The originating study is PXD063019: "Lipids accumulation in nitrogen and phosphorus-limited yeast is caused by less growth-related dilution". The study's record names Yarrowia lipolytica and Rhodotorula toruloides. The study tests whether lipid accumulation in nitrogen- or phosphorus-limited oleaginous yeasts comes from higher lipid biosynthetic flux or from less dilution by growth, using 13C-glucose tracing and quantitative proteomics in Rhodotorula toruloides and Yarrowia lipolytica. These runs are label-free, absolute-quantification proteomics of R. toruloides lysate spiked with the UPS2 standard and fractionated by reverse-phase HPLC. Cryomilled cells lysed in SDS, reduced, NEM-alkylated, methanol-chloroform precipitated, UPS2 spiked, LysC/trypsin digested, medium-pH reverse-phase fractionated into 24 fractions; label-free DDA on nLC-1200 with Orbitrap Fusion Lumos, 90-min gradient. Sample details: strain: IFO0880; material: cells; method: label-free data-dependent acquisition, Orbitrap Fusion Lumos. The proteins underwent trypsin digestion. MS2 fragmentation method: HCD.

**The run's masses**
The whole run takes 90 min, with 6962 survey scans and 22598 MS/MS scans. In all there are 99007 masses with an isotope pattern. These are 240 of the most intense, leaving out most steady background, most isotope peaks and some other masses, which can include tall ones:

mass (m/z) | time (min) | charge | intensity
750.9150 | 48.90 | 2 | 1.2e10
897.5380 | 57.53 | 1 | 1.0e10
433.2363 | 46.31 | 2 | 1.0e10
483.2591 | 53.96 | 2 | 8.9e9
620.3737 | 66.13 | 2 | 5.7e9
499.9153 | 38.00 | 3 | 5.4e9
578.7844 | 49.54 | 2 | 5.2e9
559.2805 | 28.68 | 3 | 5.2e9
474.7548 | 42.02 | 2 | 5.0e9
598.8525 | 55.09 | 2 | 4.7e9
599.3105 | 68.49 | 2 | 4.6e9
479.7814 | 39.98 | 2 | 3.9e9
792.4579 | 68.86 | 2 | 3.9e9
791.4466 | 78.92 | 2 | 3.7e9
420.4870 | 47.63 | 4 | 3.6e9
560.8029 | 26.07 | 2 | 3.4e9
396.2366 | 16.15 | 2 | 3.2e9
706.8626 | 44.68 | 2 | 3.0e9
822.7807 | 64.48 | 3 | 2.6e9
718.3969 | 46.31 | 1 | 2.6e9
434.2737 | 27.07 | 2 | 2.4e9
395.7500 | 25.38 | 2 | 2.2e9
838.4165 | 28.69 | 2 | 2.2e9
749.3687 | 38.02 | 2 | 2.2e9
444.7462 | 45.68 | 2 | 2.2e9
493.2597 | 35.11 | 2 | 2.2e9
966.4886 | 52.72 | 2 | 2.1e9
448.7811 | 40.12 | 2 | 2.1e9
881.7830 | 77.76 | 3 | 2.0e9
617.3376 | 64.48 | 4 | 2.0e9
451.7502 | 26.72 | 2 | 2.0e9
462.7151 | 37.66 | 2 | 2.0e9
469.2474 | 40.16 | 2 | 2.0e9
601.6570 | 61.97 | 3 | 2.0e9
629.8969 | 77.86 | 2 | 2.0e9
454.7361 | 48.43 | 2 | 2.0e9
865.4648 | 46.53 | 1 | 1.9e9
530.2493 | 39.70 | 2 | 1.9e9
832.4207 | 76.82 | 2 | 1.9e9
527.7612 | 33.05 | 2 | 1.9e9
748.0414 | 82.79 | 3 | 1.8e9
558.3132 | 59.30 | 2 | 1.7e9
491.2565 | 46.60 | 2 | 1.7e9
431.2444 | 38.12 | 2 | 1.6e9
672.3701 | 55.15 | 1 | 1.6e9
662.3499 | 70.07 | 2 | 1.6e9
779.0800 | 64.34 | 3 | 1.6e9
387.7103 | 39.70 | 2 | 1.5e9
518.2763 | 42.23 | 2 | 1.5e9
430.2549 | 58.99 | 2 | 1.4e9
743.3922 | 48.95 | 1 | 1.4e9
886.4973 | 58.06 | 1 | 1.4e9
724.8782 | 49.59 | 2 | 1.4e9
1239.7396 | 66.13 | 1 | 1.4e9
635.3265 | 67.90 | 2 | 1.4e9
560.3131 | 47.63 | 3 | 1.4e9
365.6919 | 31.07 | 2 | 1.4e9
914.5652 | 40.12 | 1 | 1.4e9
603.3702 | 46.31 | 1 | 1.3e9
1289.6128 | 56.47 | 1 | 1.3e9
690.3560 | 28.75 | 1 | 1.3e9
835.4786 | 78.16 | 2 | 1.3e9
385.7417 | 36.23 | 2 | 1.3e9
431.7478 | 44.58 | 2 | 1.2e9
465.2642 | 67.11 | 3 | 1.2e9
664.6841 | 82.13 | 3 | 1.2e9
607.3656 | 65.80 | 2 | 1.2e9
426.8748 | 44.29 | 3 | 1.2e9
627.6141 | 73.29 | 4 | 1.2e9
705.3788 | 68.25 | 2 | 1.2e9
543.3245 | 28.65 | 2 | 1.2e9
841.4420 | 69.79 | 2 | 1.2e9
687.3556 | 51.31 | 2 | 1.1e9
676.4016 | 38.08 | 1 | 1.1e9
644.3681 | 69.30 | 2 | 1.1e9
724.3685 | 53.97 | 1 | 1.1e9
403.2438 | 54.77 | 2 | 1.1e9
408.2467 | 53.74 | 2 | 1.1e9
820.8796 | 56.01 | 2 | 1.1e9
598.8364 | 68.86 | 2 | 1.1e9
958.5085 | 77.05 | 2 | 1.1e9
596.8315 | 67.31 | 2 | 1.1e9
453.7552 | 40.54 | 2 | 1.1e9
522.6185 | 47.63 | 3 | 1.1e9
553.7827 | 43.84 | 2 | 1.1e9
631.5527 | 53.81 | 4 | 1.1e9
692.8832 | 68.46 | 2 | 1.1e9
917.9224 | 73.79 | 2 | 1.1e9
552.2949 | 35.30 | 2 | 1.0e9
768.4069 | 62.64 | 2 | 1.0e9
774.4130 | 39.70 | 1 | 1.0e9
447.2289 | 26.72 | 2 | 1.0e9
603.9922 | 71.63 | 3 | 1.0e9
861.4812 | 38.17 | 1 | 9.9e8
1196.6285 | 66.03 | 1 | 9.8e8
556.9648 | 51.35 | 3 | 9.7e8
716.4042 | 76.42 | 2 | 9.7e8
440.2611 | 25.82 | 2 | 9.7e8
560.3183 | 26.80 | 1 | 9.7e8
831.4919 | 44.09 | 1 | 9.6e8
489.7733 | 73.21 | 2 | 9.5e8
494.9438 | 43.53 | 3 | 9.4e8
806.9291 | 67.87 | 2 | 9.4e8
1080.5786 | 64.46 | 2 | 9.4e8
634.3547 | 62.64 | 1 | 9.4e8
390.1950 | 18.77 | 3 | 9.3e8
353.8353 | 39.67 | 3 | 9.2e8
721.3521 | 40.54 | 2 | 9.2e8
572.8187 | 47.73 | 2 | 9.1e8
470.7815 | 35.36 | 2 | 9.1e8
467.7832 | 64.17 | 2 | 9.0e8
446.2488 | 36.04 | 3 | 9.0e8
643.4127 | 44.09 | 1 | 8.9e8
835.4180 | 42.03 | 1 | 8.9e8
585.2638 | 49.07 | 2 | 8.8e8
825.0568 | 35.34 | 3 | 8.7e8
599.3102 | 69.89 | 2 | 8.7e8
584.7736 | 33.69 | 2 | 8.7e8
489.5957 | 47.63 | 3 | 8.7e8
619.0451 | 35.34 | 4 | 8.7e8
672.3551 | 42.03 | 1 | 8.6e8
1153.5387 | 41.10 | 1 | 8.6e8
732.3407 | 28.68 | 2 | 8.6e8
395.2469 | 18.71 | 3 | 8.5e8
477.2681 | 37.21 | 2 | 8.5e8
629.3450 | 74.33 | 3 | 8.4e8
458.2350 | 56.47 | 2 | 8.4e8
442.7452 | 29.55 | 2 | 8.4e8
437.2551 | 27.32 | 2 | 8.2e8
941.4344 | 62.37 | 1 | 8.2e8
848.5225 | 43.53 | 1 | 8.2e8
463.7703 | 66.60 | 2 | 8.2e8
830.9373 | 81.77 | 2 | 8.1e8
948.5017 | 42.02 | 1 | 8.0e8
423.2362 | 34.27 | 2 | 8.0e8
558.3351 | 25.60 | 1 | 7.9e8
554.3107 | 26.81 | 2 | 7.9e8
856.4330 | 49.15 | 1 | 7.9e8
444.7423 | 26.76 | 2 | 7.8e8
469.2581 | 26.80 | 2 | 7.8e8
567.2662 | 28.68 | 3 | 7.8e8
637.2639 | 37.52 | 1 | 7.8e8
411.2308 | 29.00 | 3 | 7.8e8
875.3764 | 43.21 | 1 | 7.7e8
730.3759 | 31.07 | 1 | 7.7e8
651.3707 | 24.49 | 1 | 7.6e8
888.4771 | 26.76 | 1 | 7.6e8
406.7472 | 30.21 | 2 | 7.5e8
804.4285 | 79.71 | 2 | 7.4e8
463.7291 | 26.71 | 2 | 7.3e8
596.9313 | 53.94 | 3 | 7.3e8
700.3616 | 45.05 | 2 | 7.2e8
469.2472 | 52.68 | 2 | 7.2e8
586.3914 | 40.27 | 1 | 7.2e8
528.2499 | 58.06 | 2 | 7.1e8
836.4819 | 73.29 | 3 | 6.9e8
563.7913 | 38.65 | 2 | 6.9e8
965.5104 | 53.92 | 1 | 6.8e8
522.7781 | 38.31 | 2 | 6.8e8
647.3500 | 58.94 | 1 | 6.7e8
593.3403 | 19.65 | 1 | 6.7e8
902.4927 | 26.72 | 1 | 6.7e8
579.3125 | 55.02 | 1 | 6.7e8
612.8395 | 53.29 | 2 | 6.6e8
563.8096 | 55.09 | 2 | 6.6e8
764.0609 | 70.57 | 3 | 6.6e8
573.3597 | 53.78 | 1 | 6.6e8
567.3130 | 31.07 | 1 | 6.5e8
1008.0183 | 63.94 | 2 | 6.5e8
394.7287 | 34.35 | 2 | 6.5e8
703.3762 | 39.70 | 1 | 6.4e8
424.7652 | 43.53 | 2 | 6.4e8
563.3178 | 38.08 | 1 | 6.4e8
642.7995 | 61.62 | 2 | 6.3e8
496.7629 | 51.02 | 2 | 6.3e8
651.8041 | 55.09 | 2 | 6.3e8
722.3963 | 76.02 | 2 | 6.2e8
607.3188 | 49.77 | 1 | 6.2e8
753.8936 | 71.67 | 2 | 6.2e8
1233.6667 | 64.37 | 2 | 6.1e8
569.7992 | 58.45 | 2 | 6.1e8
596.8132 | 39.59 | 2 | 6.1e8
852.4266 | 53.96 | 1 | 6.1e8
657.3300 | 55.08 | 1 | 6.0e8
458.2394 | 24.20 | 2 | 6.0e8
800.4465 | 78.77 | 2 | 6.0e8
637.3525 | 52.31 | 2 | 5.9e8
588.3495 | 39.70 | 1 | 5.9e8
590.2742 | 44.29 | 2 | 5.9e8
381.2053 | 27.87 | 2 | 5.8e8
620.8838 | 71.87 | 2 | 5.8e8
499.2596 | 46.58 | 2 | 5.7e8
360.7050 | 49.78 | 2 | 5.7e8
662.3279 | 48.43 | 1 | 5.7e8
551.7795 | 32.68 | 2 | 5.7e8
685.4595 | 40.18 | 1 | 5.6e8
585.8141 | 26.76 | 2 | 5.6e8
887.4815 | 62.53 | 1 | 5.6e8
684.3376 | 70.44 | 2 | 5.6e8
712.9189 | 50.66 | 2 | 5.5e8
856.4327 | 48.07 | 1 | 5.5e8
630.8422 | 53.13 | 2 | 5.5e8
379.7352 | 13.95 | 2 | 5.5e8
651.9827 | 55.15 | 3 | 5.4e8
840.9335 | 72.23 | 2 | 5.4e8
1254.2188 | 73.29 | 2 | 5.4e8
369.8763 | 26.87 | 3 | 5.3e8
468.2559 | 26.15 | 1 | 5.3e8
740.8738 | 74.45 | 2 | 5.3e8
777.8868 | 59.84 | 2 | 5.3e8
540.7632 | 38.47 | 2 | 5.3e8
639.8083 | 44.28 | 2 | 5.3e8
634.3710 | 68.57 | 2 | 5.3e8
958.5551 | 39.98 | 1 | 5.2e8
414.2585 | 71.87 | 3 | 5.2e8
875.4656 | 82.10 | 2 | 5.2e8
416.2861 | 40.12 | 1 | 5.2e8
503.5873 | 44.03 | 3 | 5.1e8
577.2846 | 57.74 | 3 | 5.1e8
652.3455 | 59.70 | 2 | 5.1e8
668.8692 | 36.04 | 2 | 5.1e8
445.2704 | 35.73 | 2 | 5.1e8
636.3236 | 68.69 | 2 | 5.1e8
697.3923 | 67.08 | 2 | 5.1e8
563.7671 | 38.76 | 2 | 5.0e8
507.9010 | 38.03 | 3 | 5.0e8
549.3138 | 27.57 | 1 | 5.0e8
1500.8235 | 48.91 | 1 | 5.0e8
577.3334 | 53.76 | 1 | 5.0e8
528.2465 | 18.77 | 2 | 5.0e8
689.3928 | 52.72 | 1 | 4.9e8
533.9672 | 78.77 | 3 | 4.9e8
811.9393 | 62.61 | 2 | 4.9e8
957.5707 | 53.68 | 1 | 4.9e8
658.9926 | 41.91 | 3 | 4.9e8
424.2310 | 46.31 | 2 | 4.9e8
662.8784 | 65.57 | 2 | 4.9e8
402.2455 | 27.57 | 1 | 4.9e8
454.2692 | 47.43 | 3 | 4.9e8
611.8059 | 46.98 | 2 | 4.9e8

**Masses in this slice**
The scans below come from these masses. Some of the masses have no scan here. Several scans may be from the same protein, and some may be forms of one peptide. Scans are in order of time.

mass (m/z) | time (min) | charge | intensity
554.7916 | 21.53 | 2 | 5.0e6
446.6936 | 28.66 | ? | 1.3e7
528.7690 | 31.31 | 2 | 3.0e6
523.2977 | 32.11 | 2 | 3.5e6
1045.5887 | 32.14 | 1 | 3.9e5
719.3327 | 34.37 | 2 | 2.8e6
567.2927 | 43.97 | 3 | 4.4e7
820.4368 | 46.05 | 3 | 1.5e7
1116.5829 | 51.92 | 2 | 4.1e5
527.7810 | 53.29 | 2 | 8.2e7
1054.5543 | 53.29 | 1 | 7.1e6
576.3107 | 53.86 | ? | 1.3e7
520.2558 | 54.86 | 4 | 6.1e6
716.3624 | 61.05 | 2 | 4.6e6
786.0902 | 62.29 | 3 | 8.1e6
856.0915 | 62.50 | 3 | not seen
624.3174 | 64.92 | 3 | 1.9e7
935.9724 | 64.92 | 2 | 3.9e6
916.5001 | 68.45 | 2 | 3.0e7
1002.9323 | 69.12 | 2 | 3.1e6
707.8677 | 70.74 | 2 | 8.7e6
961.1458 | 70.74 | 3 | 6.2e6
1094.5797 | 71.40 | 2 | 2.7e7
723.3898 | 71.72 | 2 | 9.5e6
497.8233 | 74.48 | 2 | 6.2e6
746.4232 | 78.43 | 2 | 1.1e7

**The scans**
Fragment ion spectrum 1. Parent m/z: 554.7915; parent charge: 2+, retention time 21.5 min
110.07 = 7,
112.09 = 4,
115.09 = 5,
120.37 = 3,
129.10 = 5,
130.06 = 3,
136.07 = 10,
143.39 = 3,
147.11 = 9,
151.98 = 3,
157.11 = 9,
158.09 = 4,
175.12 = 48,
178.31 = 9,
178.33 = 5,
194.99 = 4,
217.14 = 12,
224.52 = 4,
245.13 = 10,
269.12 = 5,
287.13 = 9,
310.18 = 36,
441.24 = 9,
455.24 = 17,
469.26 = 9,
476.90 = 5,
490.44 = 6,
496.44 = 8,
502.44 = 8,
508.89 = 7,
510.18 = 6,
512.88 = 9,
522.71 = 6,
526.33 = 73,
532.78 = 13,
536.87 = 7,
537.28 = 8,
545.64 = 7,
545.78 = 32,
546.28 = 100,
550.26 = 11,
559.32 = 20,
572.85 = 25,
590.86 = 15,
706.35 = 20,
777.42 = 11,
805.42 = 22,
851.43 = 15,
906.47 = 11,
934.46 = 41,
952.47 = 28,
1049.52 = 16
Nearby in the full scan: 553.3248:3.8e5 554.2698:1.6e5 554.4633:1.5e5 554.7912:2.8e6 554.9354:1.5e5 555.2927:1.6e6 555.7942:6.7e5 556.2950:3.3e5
Best hit: RTYEGVVER
Assignment confidence: 0.90
Annotation: 112.09 is R-NH3 immonium | 136.07 is Y immonium | 157.11 is y_1-H2O | 158.09 is y_1-NH3 | 175.12 is y_1 | 287.13 is y_2-NH3 | 545.78 is p-H2O^2 | 546.28 is p-NH3^2 | 550.26 is b_4 | 559.32 is y_5 | 706.35 is b_6 | 777.42 is a_7 | 805.42 is b_7 | 851.43 is y_7 | 906.47 is a_8 | 934.46 is b_8 | 952.47 is y_8

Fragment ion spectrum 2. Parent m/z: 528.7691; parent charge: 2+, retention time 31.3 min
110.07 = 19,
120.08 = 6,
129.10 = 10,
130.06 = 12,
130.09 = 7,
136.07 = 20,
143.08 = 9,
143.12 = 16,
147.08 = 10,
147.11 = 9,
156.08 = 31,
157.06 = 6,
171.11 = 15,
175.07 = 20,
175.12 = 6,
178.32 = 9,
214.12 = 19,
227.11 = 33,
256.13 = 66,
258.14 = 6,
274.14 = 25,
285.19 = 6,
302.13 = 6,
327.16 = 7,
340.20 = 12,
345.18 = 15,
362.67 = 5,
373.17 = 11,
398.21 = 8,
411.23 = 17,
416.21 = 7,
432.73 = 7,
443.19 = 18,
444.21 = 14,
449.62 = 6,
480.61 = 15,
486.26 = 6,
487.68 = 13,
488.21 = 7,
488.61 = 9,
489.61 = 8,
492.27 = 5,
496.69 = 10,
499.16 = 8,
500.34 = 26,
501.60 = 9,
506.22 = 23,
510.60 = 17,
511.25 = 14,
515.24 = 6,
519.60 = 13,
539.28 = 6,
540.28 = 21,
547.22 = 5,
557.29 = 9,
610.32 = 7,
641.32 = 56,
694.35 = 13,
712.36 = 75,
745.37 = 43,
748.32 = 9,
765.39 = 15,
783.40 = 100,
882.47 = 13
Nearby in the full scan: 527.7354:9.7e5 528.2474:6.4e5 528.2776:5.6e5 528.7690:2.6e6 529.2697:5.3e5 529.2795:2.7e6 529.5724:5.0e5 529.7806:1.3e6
Best hit: SSVAATEAIAH
Assignment confidence: 0.99
Annotation: 110.07 is H immonium | 143.08 is internal AA | 143.12 is internal VA-CO | 147.08 is a_2 | 156.08 is y_1 | 157.06 is b_2-H2O | 171.11 is internal VA | 175.07 is b_2 | 227.11 is y_2 | 256.13 is b_3-H2O | 258.14 is internal SVA | 274.14 is b_3 | 302.13 is internal ATE | 327.16 is b_4-H2O | 340.20 is y_3 | 345.18 is b_4 | 398.21 is b_5-H2O | 411.23 is y_4 | 416.21 is b_5 | 432.73 is y_9-H2O^2 | 540.28 is y_5 | 641.32 is y_6 | 694.35 is y_7-H2O | 712.36 is y_7 | 765.39 is y_8-H2O | 783.40 is y_8 | 882.47 is y_9

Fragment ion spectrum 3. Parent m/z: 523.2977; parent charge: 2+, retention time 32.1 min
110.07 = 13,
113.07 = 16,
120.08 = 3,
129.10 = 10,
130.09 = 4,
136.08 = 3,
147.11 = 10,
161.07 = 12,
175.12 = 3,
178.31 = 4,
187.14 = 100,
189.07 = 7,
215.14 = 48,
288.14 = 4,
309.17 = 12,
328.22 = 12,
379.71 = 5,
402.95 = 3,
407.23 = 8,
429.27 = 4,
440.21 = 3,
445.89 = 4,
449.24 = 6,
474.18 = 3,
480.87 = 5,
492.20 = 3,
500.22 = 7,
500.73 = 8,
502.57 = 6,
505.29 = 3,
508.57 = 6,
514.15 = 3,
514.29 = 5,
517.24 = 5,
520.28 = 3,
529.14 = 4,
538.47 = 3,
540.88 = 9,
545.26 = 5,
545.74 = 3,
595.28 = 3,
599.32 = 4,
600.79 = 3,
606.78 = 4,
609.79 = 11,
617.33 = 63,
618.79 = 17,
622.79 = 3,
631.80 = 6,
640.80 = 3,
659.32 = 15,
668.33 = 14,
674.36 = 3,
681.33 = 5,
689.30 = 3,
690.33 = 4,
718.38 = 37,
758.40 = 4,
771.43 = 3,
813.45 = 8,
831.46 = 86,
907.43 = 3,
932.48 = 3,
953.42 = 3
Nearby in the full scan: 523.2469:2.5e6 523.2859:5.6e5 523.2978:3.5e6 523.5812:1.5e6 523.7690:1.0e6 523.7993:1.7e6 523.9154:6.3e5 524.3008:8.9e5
Best hit: TILTPASGSAK
Assignment confidence: 0.99
Annotation: 129.10 is y_1-H2O | 130.09 is y_1-NH3 | 147.11 is y_1 | 187.14 is a_2 | 215.14 is b_2 | 309.17 is y_7^2 | 328.22 is b_3 | 407.23 is y_9-H2O^2 | 429.27 is b_4 | 449.24 is y_5 | 514.29 is p-H2O^2 | 520.28 is y_6 | 599.32 is y_7-H2O | 617.33 is y_7 | 718.38 is y_8 | 813.45 is y_9-H2O | 831.46 is y_9

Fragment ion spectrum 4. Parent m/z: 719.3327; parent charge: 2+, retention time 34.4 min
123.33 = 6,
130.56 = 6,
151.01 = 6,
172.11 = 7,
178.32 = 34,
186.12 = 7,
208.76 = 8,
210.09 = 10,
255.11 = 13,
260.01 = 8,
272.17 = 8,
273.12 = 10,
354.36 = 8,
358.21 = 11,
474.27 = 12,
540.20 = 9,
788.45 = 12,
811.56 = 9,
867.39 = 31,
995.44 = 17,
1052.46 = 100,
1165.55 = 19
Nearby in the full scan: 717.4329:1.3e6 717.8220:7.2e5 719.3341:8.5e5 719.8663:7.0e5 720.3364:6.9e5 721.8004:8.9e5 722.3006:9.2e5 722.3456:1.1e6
Best hit: GGSALGQYDDTTPR
Assignment confidence: 0.90
Annotation: 255.11 is b_4-H2O | 272.17 is y_2 | 273.12 is b_4 | 474.27 is y_4 | 867.39 is y_7 | 995.44 is y_8 | 1052.46 is y_9 | 1165.55 is y_10

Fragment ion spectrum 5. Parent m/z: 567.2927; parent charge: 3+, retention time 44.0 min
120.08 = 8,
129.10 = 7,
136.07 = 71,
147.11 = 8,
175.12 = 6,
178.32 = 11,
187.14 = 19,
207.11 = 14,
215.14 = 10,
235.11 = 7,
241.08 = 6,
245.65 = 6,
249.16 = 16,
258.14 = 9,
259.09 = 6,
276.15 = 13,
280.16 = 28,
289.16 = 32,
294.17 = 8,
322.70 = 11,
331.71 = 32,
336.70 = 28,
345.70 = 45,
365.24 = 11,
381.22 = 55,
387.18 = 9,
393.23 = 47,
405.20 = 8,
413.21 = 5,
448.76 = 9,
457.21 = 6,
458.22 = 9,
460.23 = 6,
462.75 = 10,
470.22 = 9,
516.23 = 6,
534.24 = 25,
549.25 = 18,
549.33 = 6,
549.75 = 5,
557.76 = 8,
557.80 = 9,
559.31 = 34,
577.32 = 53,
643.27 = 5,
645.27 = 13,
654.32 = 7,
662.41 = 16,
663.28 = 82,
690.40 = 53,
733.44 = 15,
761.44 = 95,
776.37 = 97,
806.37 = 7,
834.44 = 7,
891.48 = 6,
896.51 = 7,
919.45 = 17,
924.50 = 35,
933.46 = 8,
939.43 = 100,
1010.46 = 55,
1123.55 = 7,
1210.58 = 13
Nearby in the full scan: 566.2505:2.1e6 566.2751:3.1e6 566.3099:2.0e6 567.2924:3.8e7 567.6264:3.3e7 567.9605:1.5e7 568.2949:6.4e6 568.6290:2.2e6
Best hit: RHVPSLAYLEEEEK
Assignment confidence: 0.99
Annotation: 129.10 is y_1-H2O | 136.07 is Y immonium | 147.11 is y_1 | 207.11 is internal AY-CO | 235.11 is internal AY | 241.08 is internal EE-H2O | 245.65 is b_4^2 | 258.14 is y_2-H2O | 259.09 is internal EE | 276.15 is y_2 | 280.16 is b_5-H2O^2 | 289.16 is b_5^2 | 294.17 is b_2 | 336.70 is b_6-H2O^2 | 345.70 is b_6^2 | 365.24 is a_3 | 381.22 is b_7^2 | 387.18 is y_3-H2O | 393.23 is b_3 | 405.20 is y_3 | 462.75 is b_8^2 | 470.22 is y_7^2 | 516.23 is y_4-H2O | 534.24 is y_4 | 559.31 is b_5-H2O | 577.32 is b_5 | 645.27 is y_5-H2O | 654.32 is y_11^2 | 662.41 is a_6 | 663.28 is y_5 | 690.40 is b_6 | 733.44 is a_7 | 761.44 is b_7 | 776.37 is y_6 | 896.51 is a_8 | 924.50 is b_8 | 939.43 is y_7 | 1010.46 is y_8 | 1123.55 is y_9 | 1210.58 is y_10

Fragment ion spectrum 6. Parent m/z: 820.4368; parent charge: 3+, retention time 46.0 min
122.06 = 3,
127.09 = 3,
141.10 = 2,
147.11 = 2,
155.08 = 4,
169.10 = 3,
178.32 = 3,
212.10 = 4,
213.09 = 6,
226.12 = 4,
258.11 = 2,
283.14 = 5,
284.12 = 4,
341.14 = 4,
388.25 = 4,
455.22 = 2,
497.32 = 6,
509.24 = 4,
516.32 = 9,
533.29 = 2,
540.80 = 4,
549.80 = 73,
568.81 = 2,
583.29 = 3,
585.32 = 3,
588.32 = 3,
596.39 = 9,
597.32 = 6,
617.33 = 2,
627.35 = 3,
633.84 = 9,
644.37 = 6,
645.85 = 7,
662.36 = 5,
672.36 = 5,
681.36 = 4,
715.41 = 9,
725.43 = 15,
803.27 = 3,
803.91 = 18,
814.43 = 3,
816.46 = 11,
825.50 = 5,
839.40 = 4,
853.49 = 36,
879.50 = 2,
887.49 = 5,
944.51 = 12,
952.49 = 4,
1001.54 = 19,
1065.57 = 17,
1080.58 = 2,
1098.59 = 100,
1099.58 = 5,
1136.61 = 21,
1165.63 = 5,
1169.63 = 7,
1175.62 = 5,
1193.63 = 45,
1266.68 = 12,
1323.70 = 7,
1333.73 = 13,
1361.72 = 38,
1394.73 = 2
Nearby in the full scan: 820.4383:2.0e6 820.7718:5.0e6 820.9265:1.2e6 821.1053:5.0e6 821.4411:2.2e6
Best hit: ARGLVVEQPDAGPAPGGATAQGAGAIK
Assignment confidence: 0.99
Annotation: 127.09 is internal GP-CO | 141.10 is internal PA-CO | 147.11 is y_1 | 155.08 is internal GP | 169.10 is internal PA | 212.10 is internal PGG | 213.09 is internal PD | 226.12 is internal QP | 258.11 is internal EQ | 283.14 is internal APGG | 284.12 is internal PDA | 341.14 is internal QPD | 388.25 is y_4 | 455.22 is internal PGGATA | 497.32 is b_5 | 509.24 is internal PDAGPA | 516.32 is y_6 | 533.29 is b_10^2 | 540.80 is y_13-H2O^2 | 549.80 is y_13^2 | 568.81 is b_11^2 | 585.32 is y_14^2 | 588.32 is b_12-H2O^2 | 596.39 is b_6 | 597.32 is b_12^2 | 627.35 is y_7-NH3 | 633.84 is y_15^2 | 644.37 is y_7 | 645.85 is b_13^2 | 662.36 is y_16^2 | 672.36 is b_14-H2O^2 | 681.36 is b_14^2 | 715.41 is y_8 | 725.43 is b_7 | 803.91 is y_19^2 | 814.43 is p-H2O^3 | 816.46 is y_9 | 825.50 is a_8 | 853.49 is b_8 | 887.49 is y_10 | 944.51 is y_11 | 1001.54 is y_12 | 1065.57 is b_10 | 1080.58 is y_13-H2O | 1098.59 is y_13 | 1136.61 is b_11 | 1165.63 is a_12 | 1169.63 is y_14 | 1175.62 is b_12-H2O | 1193.63 is b_12 | 1266.68 is y_15 | 1323.70 is y_16 | 1333.73 is a_14 | 1361.72 is b_14 | 1394.73 is y_17

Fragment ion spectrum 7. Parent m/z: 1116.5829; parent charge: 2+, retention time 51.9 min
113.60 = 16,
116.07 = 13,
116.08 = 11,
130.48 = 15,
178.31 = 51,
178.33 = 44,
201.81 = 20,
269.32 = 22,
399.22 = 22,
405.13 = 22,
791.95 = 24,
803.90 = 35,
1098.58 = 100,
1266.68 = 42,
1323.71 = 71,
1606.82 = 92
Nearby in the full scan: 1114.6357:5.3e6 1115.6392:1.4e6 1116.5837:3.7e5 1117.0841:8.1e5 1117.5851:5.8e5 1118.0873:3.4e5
Relative to scan 6, the neutral mass is about 227.14 Da lighter. Recurring here: that scan's y_13, y_15, y_16 and y_19^2.
Best hit: GLVVEQPDAGPAPGGATAQGAGAIK
Assignment confidence: 0.60
Annotation: 803.90 is y_19^2 | 1098.58 is y_13 | 1266.68 is y_15 | 1323.71 is y_16 | 1606.82 is y_19

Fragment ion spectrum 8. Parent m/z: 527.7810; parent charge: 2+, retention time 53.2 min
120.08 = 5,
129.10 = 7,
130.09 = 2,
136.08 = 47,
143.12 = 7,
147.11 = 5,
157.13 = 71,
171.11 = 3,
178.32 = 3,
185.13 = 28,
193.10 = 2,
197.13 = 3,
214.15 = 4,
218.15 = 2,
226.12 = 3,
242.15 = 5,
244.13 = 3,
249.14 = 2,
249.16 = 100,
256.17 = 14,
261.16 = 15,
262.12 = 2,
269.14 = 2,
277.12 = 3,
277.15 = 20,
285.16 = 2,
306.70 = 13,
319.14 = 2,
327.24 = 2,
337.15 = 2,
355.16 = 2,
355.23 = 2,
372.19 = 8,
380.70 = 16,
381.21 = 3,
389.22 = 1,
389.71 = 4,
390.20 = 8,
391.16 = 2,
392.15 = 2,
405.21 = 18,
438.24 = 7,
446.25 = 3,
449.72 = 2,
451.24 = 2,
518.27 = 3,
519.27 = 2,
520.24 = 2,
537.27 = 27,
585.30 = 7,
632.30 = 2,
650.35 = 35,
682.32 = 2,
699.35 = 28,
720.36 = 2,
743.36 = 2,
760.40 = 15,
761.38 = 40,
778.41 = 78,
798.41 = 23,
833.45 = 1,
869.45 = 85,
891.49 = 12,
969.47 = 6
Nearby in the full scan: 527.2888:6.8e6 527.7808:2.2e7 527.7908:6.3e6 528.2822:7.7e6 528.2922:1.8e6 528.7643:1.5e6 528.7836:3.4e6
Best hit: YIQIFENK
Assignment confidence: 0.99
Annotation: 120.08 is F immonium | 129.10 is y_1-H2O | 130.09 is y_1-NH3 | 136.08 is Y immonium | 147.11 is y_1 | 214.15 is internal IQ-CO | 242.15 is internal IQ | 244.13 is y_2-NH3 | 249.16 is a_2 | 261.16 is y_2 | 269.14 is y_4^2 | 277.12 is internal FE | 277.15 is b_2 | 372.19 is y_3-H2O | 380.70 is y_6-H2O^2 | 389.22 is internal QIF | 389.71 is y_6^2 | 390.20 is y_3 | 391.16 is internal FEN | 405.21 is b_3 | 446.25 is y_7^2 | 519.27 is p-NH3^2 | 520.24 is y_4-NH3 | 537.27 is y_4 | 650.35 is y_5 | 760.40 is y_6-H2O | 761.38 is y_6-NH3 | 778.41 is y_6 | 891.49 is y_7
Likely interfering peptide: AIAVNFGYAK [z=2] - 185.13 is b_2 | 218.15 is y_2 | 256.17 is b_3 | 355.23 is b_4 | 438.24 is y_4 | 585.30 is y_5 | 699.35 is y_6 | 798.41 is y_7 | 869.45 is y_8

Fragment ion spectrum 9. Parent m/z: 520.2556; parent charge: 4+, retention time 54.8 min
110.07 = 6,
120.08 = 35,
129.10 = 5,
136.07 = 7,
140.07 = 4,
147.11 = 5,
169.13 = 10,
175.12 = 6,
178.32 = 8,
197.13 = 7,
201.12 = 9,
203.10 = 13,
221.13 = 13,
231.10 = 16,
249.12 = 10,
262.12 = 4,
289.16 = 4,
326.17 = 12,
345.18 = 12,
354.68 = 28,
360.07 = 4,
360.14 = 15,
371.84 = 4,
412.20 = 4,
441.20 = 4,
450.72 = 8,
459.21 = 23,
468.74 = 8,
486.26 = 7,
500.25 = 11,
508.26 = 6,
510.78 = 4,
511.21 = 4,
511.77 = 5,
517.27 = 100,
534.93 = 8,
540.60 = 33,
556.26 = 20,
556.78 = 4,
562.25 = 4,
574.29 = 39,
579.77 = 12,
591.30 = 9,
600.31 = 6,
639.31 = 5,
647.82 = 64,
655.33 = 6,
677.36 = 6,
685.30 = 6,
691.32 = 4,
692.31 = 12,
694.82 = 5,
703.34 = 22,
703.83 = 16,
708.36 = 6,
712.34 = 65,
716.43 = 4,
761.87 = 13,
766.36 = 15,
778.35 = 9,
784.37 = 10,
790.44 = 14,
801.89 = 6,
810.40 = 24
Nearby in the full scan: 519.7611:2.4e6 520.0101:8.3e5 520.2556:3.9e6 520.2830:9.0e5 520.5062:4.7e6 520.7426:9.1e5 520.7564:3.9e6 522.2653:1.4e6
Best hit: TEEVPVEFNPLDH(ox)SHRR
Assignment confidence: 0.35
Not ruled out: TEEVPVEFNPLDHSH(ox)RR (confidence 0.35)
Positional isomers that this scan does not fully resolve.
Annotation for the leading candidate: 110.07 is H immonium | 120.08 is F immonium | 169.13 is internal VP-CO | 175.12 is y_1 | 197.13 is internal VP | 203.10 is a_2 | 231.10 is b_2 | 262.12 is internal FN | 326.17 is internal EVP | 345.18 is y_8^3 | 354.68 is y_5^2 | 360.14 is b_3 | 412.20 is y_6^2 | 441.20 is b_4-H2O | 459.21 is b_4 | 468.74 is y_7^2 | 508.26 is y_12^3 | 517.27 is y_8^2 | 540.60 is y_13^3 | 556.26 is b_5 | 574.29 is y_9^2 | 639.31 is y_10-NH3^2 | 647.82 is y_10^2 | 655.33 is b_6 | 703.34 is y_11-H2O^2 | 703.83 is y_11-NH3^2 | 708.36 is y_5 | 712.34 is y_11^2 | 761.87 is y_12^2 | 766.36 is b_7-H2O | 784.37 is b_7 | 801.89 is y_13-NH3^2 | 810.40 is y_13^2

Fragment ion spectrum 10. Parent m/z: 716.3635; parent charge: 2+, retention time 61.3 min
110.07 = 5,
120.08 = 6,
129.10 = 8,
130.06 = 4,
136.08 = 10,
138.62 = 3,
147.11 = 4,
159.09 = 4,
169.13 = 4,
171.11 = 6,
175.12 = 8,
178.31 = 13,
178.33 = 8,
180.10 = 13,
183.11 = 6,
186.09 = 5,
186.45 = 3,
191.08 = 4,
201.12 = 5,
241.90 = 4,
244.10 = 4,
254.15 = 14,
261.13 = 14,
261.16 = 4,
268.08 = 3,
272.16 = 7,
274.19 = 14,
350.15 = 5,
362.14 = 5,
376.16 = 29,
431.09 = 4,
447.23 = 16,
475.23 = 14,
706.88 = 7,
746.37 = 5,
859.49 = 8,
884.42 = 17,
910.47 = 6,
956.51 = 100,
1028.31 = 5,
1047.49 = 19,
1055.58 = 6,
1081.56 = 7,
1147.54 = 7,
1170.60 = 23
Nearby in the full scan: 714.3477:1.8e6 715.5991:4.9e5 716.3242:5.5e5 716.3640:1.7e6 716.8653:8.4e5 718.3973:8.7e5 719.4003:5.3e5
Best hit: LM(ox)DVPLEEVDVR at M+1
Assignment confidence: 0.99
Annotation: 175.12 is y_1 | 261.13 is b_2 | 274.19 is y_2 | 362.14 is internal M(ox)DV | 376.16 is b_3 | 447.23 is a_4 | 475.23 is b_4 | 746.37 is y_6 | 956.51 is y_8 | 1055.58 is y_9 | 1170.60 is y_10

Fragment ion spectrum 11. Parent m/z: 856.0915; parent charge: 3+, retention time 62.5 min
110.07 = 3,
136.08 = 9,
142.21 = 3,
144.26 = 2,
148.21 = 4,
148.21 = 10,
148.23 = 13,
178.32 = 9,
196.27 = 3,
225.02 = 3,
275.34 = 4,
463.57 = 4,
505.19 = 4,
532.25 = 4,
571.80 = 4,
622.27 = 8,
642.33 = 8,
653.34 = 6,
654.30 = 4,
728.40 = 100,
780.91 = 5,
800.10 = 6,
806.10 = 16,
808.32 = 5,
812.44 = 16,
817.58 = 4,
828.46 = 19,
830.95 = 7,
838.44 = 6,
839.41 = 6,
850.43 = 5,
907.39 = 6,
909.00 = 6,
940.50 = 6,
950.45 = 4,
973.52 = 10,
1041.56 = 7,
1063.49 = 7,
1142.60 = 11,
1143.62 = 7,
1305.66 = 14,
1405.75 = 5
Best hit: C(triox)RGSAVEGVVGVVYTTQGIHTTQR
Assignment confidence: 0.35
Annotation: 110.07 is H immonium | 136.08 is Y immonium | 505.19 is b_5-H2O | 532.25 is b_11^2 | 571.80 is y_10^2 | 622.27 is b_6 | 642.33 is y_5 | 653.34 is y_11^2 | 780.91 is y_14^2 | 808.32 is b_8 | 812.44 is y_7 | 850.43 is p-NH3^3 | 907.39 is b_9 | 940.50 is y_8 | 1041.56 is y_9 | 1063.49 is b_11 | 1142.60 is y_10 | 1305.66 is y_11

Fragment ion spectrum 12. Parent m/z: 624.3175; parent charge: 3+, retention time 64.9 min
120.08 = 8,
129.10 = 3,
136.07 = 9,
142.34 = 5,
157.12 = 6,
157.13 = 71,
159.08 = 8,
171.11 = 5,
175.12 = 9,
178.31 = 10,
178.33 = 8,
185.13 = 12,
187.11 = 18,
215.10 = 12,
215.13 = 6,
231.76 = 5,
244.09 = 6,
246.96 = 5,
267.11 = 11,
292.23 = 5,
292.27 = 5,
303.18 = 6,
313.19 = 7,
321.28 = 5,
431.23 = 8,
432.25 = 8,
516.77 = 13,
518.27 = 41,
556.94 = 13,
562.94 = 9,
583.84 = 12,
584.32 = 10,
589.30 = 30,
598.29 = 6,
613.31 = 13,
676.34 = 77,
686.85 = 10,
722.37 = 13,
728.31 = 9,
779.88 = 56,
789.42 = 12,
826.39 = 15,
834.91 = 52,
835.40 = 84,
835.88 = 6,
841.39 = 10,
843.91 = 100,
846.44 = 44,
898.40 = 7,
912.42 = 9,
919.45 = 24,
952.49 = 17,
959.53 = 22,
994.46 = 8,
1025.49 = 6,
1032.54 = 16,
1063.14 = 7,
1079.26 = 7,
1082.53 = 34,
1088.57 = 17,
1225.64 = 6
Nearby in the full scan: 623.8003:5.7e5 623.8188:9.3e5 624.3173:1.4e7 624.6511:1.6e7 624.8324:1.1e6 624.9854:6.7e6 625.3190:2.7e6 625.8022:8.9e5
Best hit: AIQDAFHELGLSASQQR
Assignment confidence: 0.99
Annotation: 120.08 is F immonium | 157.13 is a_2 | 159.08 is internal SA | 171.11 is internal LG | 175.12 is y_1 | 185.13 is b_2 | 244.09 is internal QD | 303.18 is y_2 | 313.19 is b_3 | 431.23 is y_3 | 518.27 is y_4 | 562.94 is y_15^3 | 589.30 is y_5 | 613.31 is y_11^2 | 676.34 is y_6 | 686.85 is y_12^2 | 722.37 is y_13^2 | 779.88 is y_14^2 | 789.42 is y_7 | 834.91 is y_15-H2O^2 | 835.40 is y_15-NH3^2 | 843.91 is y_15^2 | 846.44 is y_8 | 912.42 is b_8 | 959.53 is y_9 | 1082.53 is b_10 | 1088.57 is y_10 | 1225.64 is y_11

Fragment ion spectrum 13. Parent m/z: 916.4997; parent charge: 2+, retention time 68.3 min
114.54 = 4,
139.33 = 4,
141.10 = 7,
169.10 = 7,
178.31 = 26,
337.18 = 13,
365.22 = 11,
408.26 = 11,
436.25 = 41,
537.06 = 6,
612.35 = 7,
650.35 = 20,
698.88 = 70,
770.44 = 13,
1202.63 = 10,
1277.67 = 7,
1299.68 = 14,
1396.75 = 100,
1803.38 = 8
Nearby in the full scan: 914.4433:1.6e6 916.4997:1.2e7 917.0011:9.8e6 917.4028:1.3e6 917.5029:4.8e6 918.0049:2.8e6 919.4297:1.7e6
Best hit: APPAVPPPFSTPPISSAAK
Assignment confidence: 0.90
Annotation: 141.10 is a_2 | 169.10 is b_2 | 337.18 is b_4 | 365.22 is internal PPAV | 408.26 is a_5 | 436.25 is b_5 | 612.35 is b_7-H2O | 650.35 is y_13^2 | 698.88 is y_14^2 | 770.44 is y_8 | 1202.63 is y_12 | 1299.68 is y_13 | 1396.75 is y_14

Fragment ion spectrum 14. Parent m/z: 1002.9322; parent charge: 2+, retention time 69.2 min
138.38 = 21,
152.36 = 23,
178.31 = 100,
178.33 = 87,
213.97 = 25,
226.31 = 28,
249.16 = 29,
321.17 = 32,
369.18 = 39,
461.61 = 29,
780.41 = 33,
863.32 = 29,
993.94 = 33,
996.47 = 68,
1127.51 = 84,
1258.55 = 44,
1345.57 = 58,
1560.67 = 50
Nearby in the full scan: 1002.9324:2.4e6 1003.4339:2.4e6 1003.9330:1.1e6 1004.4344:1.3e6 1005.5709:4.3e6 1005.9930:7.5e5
Best hit: AGQGMNTSMMDTYNLGWK
Assignment confidence: 0.90
Annotation: 996.47 is y_8 | 1127.51 is y_9 | 1258.55 is y_10 | 1345.57 is y_11 | 1560.67 is y_13

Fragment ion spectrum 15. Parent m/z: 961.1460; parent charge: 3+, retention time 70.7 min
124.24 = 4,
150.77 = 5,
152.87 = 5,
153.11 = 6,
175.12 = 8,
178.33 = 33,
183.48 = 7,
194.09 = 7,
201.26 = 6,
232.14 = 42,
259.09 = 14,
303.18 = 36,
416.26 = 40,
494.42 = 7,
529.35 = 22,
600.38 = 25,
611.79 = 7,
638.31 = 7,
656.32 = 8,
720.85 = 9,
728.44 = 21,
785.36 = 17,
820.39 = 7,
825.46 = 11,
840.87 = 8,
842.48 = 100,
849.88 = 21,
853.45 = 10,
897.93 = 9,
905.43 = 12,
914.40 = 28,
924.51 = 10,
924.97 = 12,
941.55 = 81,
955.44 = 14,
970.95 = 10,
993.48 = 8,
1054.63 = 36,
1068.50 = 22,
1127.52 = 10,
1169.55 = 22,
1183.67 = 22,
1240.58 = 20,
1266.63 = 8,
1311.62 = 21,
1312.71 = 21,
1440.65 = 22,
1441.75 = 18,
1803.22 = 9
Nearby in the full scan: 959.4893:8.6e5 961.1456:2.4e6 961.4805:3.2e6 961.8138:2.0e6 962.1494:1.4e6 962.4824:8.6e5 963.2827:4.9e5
Best hit: ASSSTGAHQQLTAAEEEELVNQALLAGR
Assignment confidence: 0.99
Annotation: 175.12 is y_1 | 232.14 is y_2 | 259.09 is internal EE | 303.18 is y_3 | 416.26 is y_4 | 529.35 is y_5 | 600.38 is y_6 | 611.79 is b_13-H2O^2 | 656.32 is b_14^2 | 720.85 is b_15^2 | 728.44 is y_7 | 785.36 is b_16^2 | 825.46 is y_8-NH3 | 840.87 is b_17-H2O^2 | 842.48 is y_8 | 849.88 is b_17^2 | 914.40 is b_18^2 | 924.51 is y_9-NH3 | 941.55 is y_9 | 955.44 is b_10 | 970.95 is b_19^2 | 1054.63 is y_10 | 1068.50 is b_11 | 1169.55 is b_12 | 1183.67 is y_11 | 1240.58 is b_13 | 1266.63 is y_24-NH3^2 | 1311.62 is b_14 | 1312.71 is y_12 | 1440.65 is b_15 | 1441.75 is y_13

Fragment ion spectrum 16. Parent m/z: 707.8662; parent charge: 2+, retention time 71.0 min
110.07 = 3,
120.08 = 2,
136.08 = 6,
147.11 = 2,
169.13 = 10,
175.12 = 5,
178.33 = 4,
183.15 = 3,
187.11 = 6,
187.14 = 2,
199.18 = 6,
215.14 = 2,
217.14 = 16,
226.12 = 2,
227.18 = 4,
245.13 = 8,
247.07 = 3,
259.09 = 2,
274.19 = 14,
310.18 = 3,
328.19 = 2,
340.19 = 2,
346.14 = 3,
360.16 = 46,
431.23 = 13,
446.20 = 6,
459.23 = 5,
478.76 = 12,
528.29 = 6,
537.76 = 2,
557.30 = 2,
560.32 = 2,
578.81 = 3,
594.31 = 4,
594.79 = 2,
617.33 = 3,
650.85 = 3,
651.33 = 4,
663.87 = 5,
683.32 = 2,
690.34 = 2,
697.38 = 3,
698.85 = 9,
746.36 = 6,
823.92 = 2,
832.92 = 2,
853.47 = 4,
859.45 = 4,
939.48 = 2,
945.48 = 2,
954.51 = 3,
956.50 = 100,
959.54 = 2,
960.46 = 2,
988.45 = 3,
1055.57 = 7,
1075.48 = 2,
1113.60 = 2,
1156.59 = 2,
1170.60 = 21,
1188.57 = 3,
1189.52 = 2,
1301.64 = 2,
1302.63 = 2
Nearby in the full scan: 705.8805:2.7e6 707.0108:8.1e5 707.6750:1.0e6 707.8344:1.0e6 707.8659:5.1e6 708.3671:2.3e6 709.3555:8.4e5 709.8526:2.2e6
Best hit: LMDVPLEEVDVR
Assignment confidence: 0.99
Annotation: 175.12 is y_1 | 217.14 is a_2 | 245.13 is b_2 | 247.07 is internal MD | 259.09 is internal EE | 274.19 is y_2 | 340.19 is internal PLE | 346.14 is internal MDV | 360.16 is b_3 | 431.23 is a_4 | 459.23 is b_4 | 478.76 is y_8^2 | 528.29 is y_9^2 | 617.33 is y_5 | 683.32 is internal PLEEVD | 746.36 is y_6 | 859.45 is y_7 | 939.48 is y_8-NH3 | 956.50 is y_8 | 1055.57 is y_9 | 1170.60 is y_10 | 1301.64 is y_11

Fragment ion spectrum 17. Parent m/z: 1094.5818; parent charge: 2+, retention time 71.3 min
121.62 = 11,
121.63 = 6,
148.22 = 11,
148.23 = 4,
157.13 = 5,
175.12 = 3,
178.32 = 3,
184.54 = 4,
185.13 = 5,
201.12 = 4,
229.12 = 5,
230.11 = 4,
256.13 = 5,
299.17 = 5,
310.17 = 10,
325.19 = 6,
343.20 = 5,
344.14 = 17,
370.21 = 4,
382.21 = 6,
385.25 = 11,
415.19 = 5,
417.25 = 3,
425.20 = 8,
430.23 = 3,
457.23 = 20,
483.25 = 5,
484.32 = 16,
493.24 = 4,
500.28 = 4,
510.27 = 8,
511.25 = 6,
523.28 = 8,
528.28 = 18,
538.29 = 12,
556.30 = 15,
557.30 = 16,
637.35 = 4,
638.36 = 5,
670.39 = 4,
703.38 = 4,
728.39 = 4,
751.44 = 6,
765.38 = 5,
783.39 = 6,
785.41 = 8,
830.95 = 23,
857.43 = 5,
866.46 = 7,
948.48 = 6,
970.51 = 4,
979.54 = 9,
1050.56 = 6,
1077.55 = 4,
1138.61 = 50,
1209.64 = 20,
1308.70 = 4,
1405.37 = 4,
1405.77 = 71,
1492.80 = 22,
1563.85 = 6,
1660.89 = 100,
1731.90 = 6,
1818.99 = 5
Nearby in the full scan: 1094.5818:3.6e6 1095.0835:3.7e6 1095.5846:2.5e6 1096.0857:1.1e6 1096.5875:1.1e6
Best hit: ALGQSAPASPVAPAIEEDVPLR
Assignment confidence: 0.99
Annotation: 157.13 is a_2 | 175.12 is y_1 | 185.13 is b_2 | 256.13 is internal SAP | 299.17 is internal LGQ | 344.14 is internal EDV | 370.21 is b_4 | 385.25 is y_3 | 484.32 is y_4 | 510.27 is b_6-H2O | 511.25 is b_6-NH3 | 523.28 is internal PASPVA | 528.28 is b_6 | 703.38 is y_13^2 | 728.39 is y_6 | 765.38 is b_9-H2O | 783.39 is b_9 | 830.95 is y_16^2 | 857.43 is y_7 | 866.46 is y_17^2 | 970.51 is y_8 | 1050.56 is b_12 | 1138.61 is y_10 | 1209.64 is y_11 | 1308.70 is y_12 | 1405.77 is y_13 | 1492.80 is y_14 | 1563.85 is y_15 | 1660.89 is y_16 | 1731.90 is y_17

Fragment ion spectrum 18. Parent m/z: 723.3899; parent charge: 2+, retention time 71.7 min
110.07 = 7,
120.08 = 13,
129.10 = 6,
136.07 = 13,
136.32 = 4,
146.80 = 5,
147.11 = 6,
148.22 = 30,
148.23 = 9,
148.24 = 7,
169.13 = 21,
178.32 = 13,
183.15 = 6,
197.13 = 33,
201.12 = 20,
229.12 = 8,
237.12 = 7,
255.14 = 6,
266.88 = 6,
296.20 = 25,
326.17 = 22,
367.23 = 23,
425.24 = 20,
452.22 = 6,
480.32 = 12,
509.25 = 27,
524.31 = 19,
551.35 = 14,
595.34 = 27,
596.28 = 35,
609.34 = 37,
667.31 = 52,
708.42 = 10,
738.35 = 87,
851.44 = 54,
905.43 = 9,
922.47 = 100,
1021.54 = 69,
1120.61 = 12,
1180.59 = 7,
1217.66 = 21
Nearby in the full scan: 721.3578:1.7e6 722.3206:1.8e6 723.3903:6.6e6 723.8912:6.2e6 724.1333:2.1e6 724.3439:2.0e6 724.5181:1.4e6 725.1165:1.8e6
Best hit: DLPVVAIAASGGGYR
Assignment confidence: 0.99
Annotation: 136.07 is Y immonium | 169.13 is internal PV-CO | 197.13 is internal PV | 201.12 is a_2 | 229.12 is b_2 | 296.20 is internal PVV | 326.17 is b_3 | 367.23 is internal PVVA | 425.24 is b_4 | 452.22 is y_4 | 480.32 is internal PVVAI | 509.25 is y_5 | 524.31 is b_5 | 551.35 is internal PVVAIA | 595.34 is b_6 | 596.28 is y_6 | 609.34 is y_13^2 | 667.31 is y_7 | 708.42 is b_7 | 738.35 is y_8 | 851.44 is y_9 | 922.47 is y_10 | 1021.54 is y_11 | 1120.61 is y_12 | 1217.66 is y_13

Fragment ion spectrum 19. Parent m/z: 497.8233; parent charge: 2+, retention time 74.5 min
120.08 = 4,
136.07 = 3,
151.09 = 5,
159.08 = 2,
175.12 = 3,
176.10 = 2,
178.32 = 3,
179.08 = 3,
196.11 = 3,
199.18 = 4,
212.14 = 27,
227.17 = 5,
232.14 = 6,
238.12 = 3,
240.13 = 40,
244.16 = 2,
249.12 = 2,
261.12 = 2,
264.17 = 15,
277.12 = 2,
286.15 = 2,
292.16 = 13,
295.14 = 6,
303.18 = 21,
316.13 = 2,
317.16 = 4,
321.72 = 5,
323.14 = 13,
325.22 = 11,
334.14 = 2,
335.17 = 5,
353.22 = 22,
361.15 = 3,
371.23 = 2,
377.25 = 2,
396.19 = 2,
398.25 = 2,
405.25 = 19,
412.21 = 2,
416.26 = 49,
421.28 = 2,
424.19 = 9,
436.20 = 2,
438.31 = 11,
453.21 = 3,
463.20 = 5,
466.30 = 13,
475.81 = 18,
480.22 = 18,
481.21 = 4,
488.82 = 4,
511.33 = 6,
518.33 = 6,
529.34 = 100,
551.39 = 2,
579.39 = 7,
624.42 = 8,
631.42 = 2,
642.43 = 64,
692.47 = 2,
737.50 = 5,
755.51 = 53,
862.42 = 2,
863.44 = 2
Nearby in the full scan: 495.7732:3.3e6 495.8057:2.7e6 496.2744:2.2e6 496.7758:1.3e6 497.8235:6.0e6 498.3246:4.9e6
Best hit: LVVPGIIGAR
Assignment confidence: 0.75
Annotation: 175.12 is y_1 | 286.15 is y_3-NH3 | 303.18 is y_3 | 353.22 is internal VVPG | 398.25 is y_4-H2O | 416.26 is y_4 | 438.31 is a_5 | 466.30 is b_5 | 488.82 is p-H2O^2 | 529.34 is y_5 | 551.39 is a_6 | 579.39 is b_6 | 692.47 is b_7

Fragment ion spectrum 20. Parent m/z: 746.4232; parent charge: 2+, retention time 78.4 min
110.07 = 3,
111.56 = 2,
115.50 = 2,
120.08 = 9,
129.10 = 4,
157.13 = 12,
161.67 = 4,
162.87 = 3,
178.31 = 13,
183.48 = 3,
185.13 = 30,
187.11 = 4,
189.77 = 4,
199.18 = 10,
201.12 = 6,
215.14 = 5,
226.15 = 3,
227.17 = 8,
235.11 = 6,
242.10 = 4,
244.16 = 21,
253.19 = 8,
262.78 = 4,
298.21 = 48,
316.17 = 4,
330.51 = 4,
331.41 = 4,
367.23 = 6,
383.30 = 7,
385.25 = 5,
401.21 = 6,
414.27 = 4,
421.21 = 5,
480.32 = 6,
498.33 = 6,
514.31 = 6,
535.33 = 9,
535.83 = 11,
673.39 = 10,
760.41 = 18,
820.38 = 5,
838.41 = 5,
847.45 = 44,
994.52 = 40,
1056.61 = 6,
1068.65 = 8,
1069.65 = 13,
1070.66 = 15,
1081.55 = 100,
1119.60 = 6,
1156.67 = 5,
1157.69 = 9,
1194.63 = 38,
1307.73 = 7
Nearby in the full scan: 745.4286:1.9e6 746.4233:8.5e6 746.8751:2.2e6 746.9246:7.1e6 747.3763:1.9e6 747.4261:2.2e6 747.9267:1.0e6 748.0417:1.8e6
Best hit: LALLSFSSGTTGLPK
Assignment confidence: 0.99
Annotation: 120.08 is F immonium | 129.10 is y_1-H2O | 157.13 is a_2 | 185.13 is b_2 | 199.18 is internal LL-CO | 201.12 is internal LS | 226.15 is y_2-H2O | 227.17 is internal LL | 235.11 is internal SF | 244.16 is y_2 | 298.21 is b_3 | 385.25 is internal ALLS | 414.27 is y_4 | 480.32 is b_5-H2O | 498.33 is b_5 | 673.39 is y_7 | 760.41 is y_8 | 847.45 is y_9 | 994.52 is y_10 | 1081.55 is y_11 | 1194.63 is y_12 | 1307.73 is y_13

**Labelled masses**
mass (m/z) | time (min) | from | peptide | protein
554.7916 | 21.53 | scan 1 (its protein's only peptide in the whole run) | RTYEGVVER | BY PROTMAP: gi|472588412|gb|EMS25884.1| guanine deaminase [Rhodosporidium toruloides NP11] gi|647396203|emb|CDR38227.1| RHTO0S03e06282g1_1 [Rhodosporidium toruloides] (A0A0K3C7E3) (rests on one peptide)
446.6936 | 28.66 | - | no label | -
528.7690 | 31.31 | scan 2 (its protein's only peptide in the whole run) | SSVAATEAIAH | BY PROTMAP: gi|647397490|emb|CDR40527.1| RHTO0S05e04566g1_1 [Rhodosporidium toruloides] (A0A0K3CK21) (rests on one peptide)
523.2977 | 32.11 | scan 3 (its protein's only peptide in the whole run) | TILTPASGSAK | a variant or close relative of RHTO0S07e03246g2_1 (A0A061B4X3) (rests on one peptide)
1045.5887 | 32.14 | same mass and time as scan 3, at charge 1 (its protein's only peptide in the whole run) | TILTPASGSAK | a variant or close relative of RHTO0S07e03246g2_1 (A0A061B4X3) (rests on one peptide)
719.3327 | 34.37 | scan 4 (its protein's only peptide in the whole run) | GGSALGQYDDTTPR | Uncharacterized protein (A0A0K3CFG6) (rests on one peptide)
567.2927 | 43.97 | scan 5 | RHVPSLAYLEEEEK | Galactose-1-phosphate uridylyltransferase (A0A2S9ZXY1)
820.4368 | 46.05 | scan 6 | ARGLVVEQPDAGPAPGGATAQGAGAIK | DM2 domain-containing protein (A0A2T0ACH5)
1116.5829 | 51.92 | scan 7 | GLVVEQPDAGPAPGGATAQGAGAIK (uncertain) | DM2 domain-containing protein (A0A2T0ACH5), if the peptide is right
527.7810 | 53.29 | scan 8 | YIQIFENK | Galactose-1-phosphate uridylyltransferase (A0A2S9ZXY1)
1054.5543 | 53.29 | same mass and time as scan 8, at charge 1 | YIQIFENK | Galactose-1-phosphate uridylyltransferase (A0A2S9ZXY1)
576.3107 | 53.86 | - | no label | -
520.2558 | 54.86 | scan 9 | TEEVPVEFNPLDH(ox)SHRR (only a guess) | Galactose-1-phosphate uridylyltransferase (A0A2S9ZXY1), if the peptide is right
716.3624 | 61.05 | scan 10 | LM(ox)DVPLEEVDVR at M+1 | Lysophospholipase (A0A0K3CB40)
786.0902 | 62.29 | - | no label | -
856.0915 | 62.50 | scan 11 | C(triox)RGSAVEGVVGVVYTTQGIHTTQR (only a guess) | FGENESH: predicted gene_6.220 protein (A0A0K3CFU1), if the peptide is right
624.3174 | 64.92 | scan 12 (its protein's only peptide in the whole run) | AIQDAFHELGLSASQQR | Gaa1-like, GPI transamidase component-domain containing protein (A0A2S9ZZF4) (rests on one peptide)
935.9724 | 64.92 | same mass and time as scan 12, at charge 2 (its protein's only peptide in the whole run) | AIQDAFHELGLSASQQR | Gaa1-like, GPI transamidase component-domain containing protein (A0A2S9ZZF4) (rests on one peptide)
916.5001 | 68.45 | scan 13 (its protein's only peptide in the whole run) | APPAVPPPFSTPPISSAAK | Uncharacterized protein (A0A0K3CFC6) (rests on one peptide)
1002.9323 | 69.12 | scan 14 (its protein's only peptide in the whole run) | AGQGMNTSMMDTYNLGWK | RHTO0S05e04500g1_1 (A0A061ASJ8) (rests on one peptide)
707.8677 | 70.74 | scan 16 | LMDVPLEEVDVR | Lysophospholipase (A0A0K3CB40)
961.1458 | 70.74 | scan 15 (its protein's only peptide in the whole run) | ASSSTGAHQQLTAAEEEELVNQALLAGR | Uncharacterized protein (A0A0K3CUG7) (rests on one peptide)
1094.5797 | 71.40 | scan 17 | ALGQSAPASPVAPAIEEDVPLR | FGENESH: predicted gene_6.220 protein (A0A0K3CFU1)
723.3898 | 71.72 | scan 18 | DLPVVAIAASGGGYR | Lysophospholipase (A0A0K3CB40)
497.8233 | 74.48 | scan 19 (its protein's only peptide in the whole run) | LVVPGIIGAR (uncertain) | Oxidoreductase, molybdopterin-binding domain-containing protein (A0A2T0A485), if the peptide is right (rests on one peptide)
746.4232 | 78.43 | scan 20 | LALLSFSSGTTGLPK | Phenylacetyl-CoA ligase (A0A2T0ACC6)

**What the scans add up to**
- Scans 5 and 8: 2 peptides of Galactose-1-phosphate uridylyltransferase (AAT19DRAFT_11332, A0A2S9ZXY1). These scans cover residues 172-179 and 285-298 of its 405 residues. Scan 9 may belong here too.
- Scans 10, 16 and 18: 2 peptides of Lysophospholipase (FGENESH: predicted gene_3.67, A0A0K3CB40). These scans cover residues 207-233 of its 810 residues.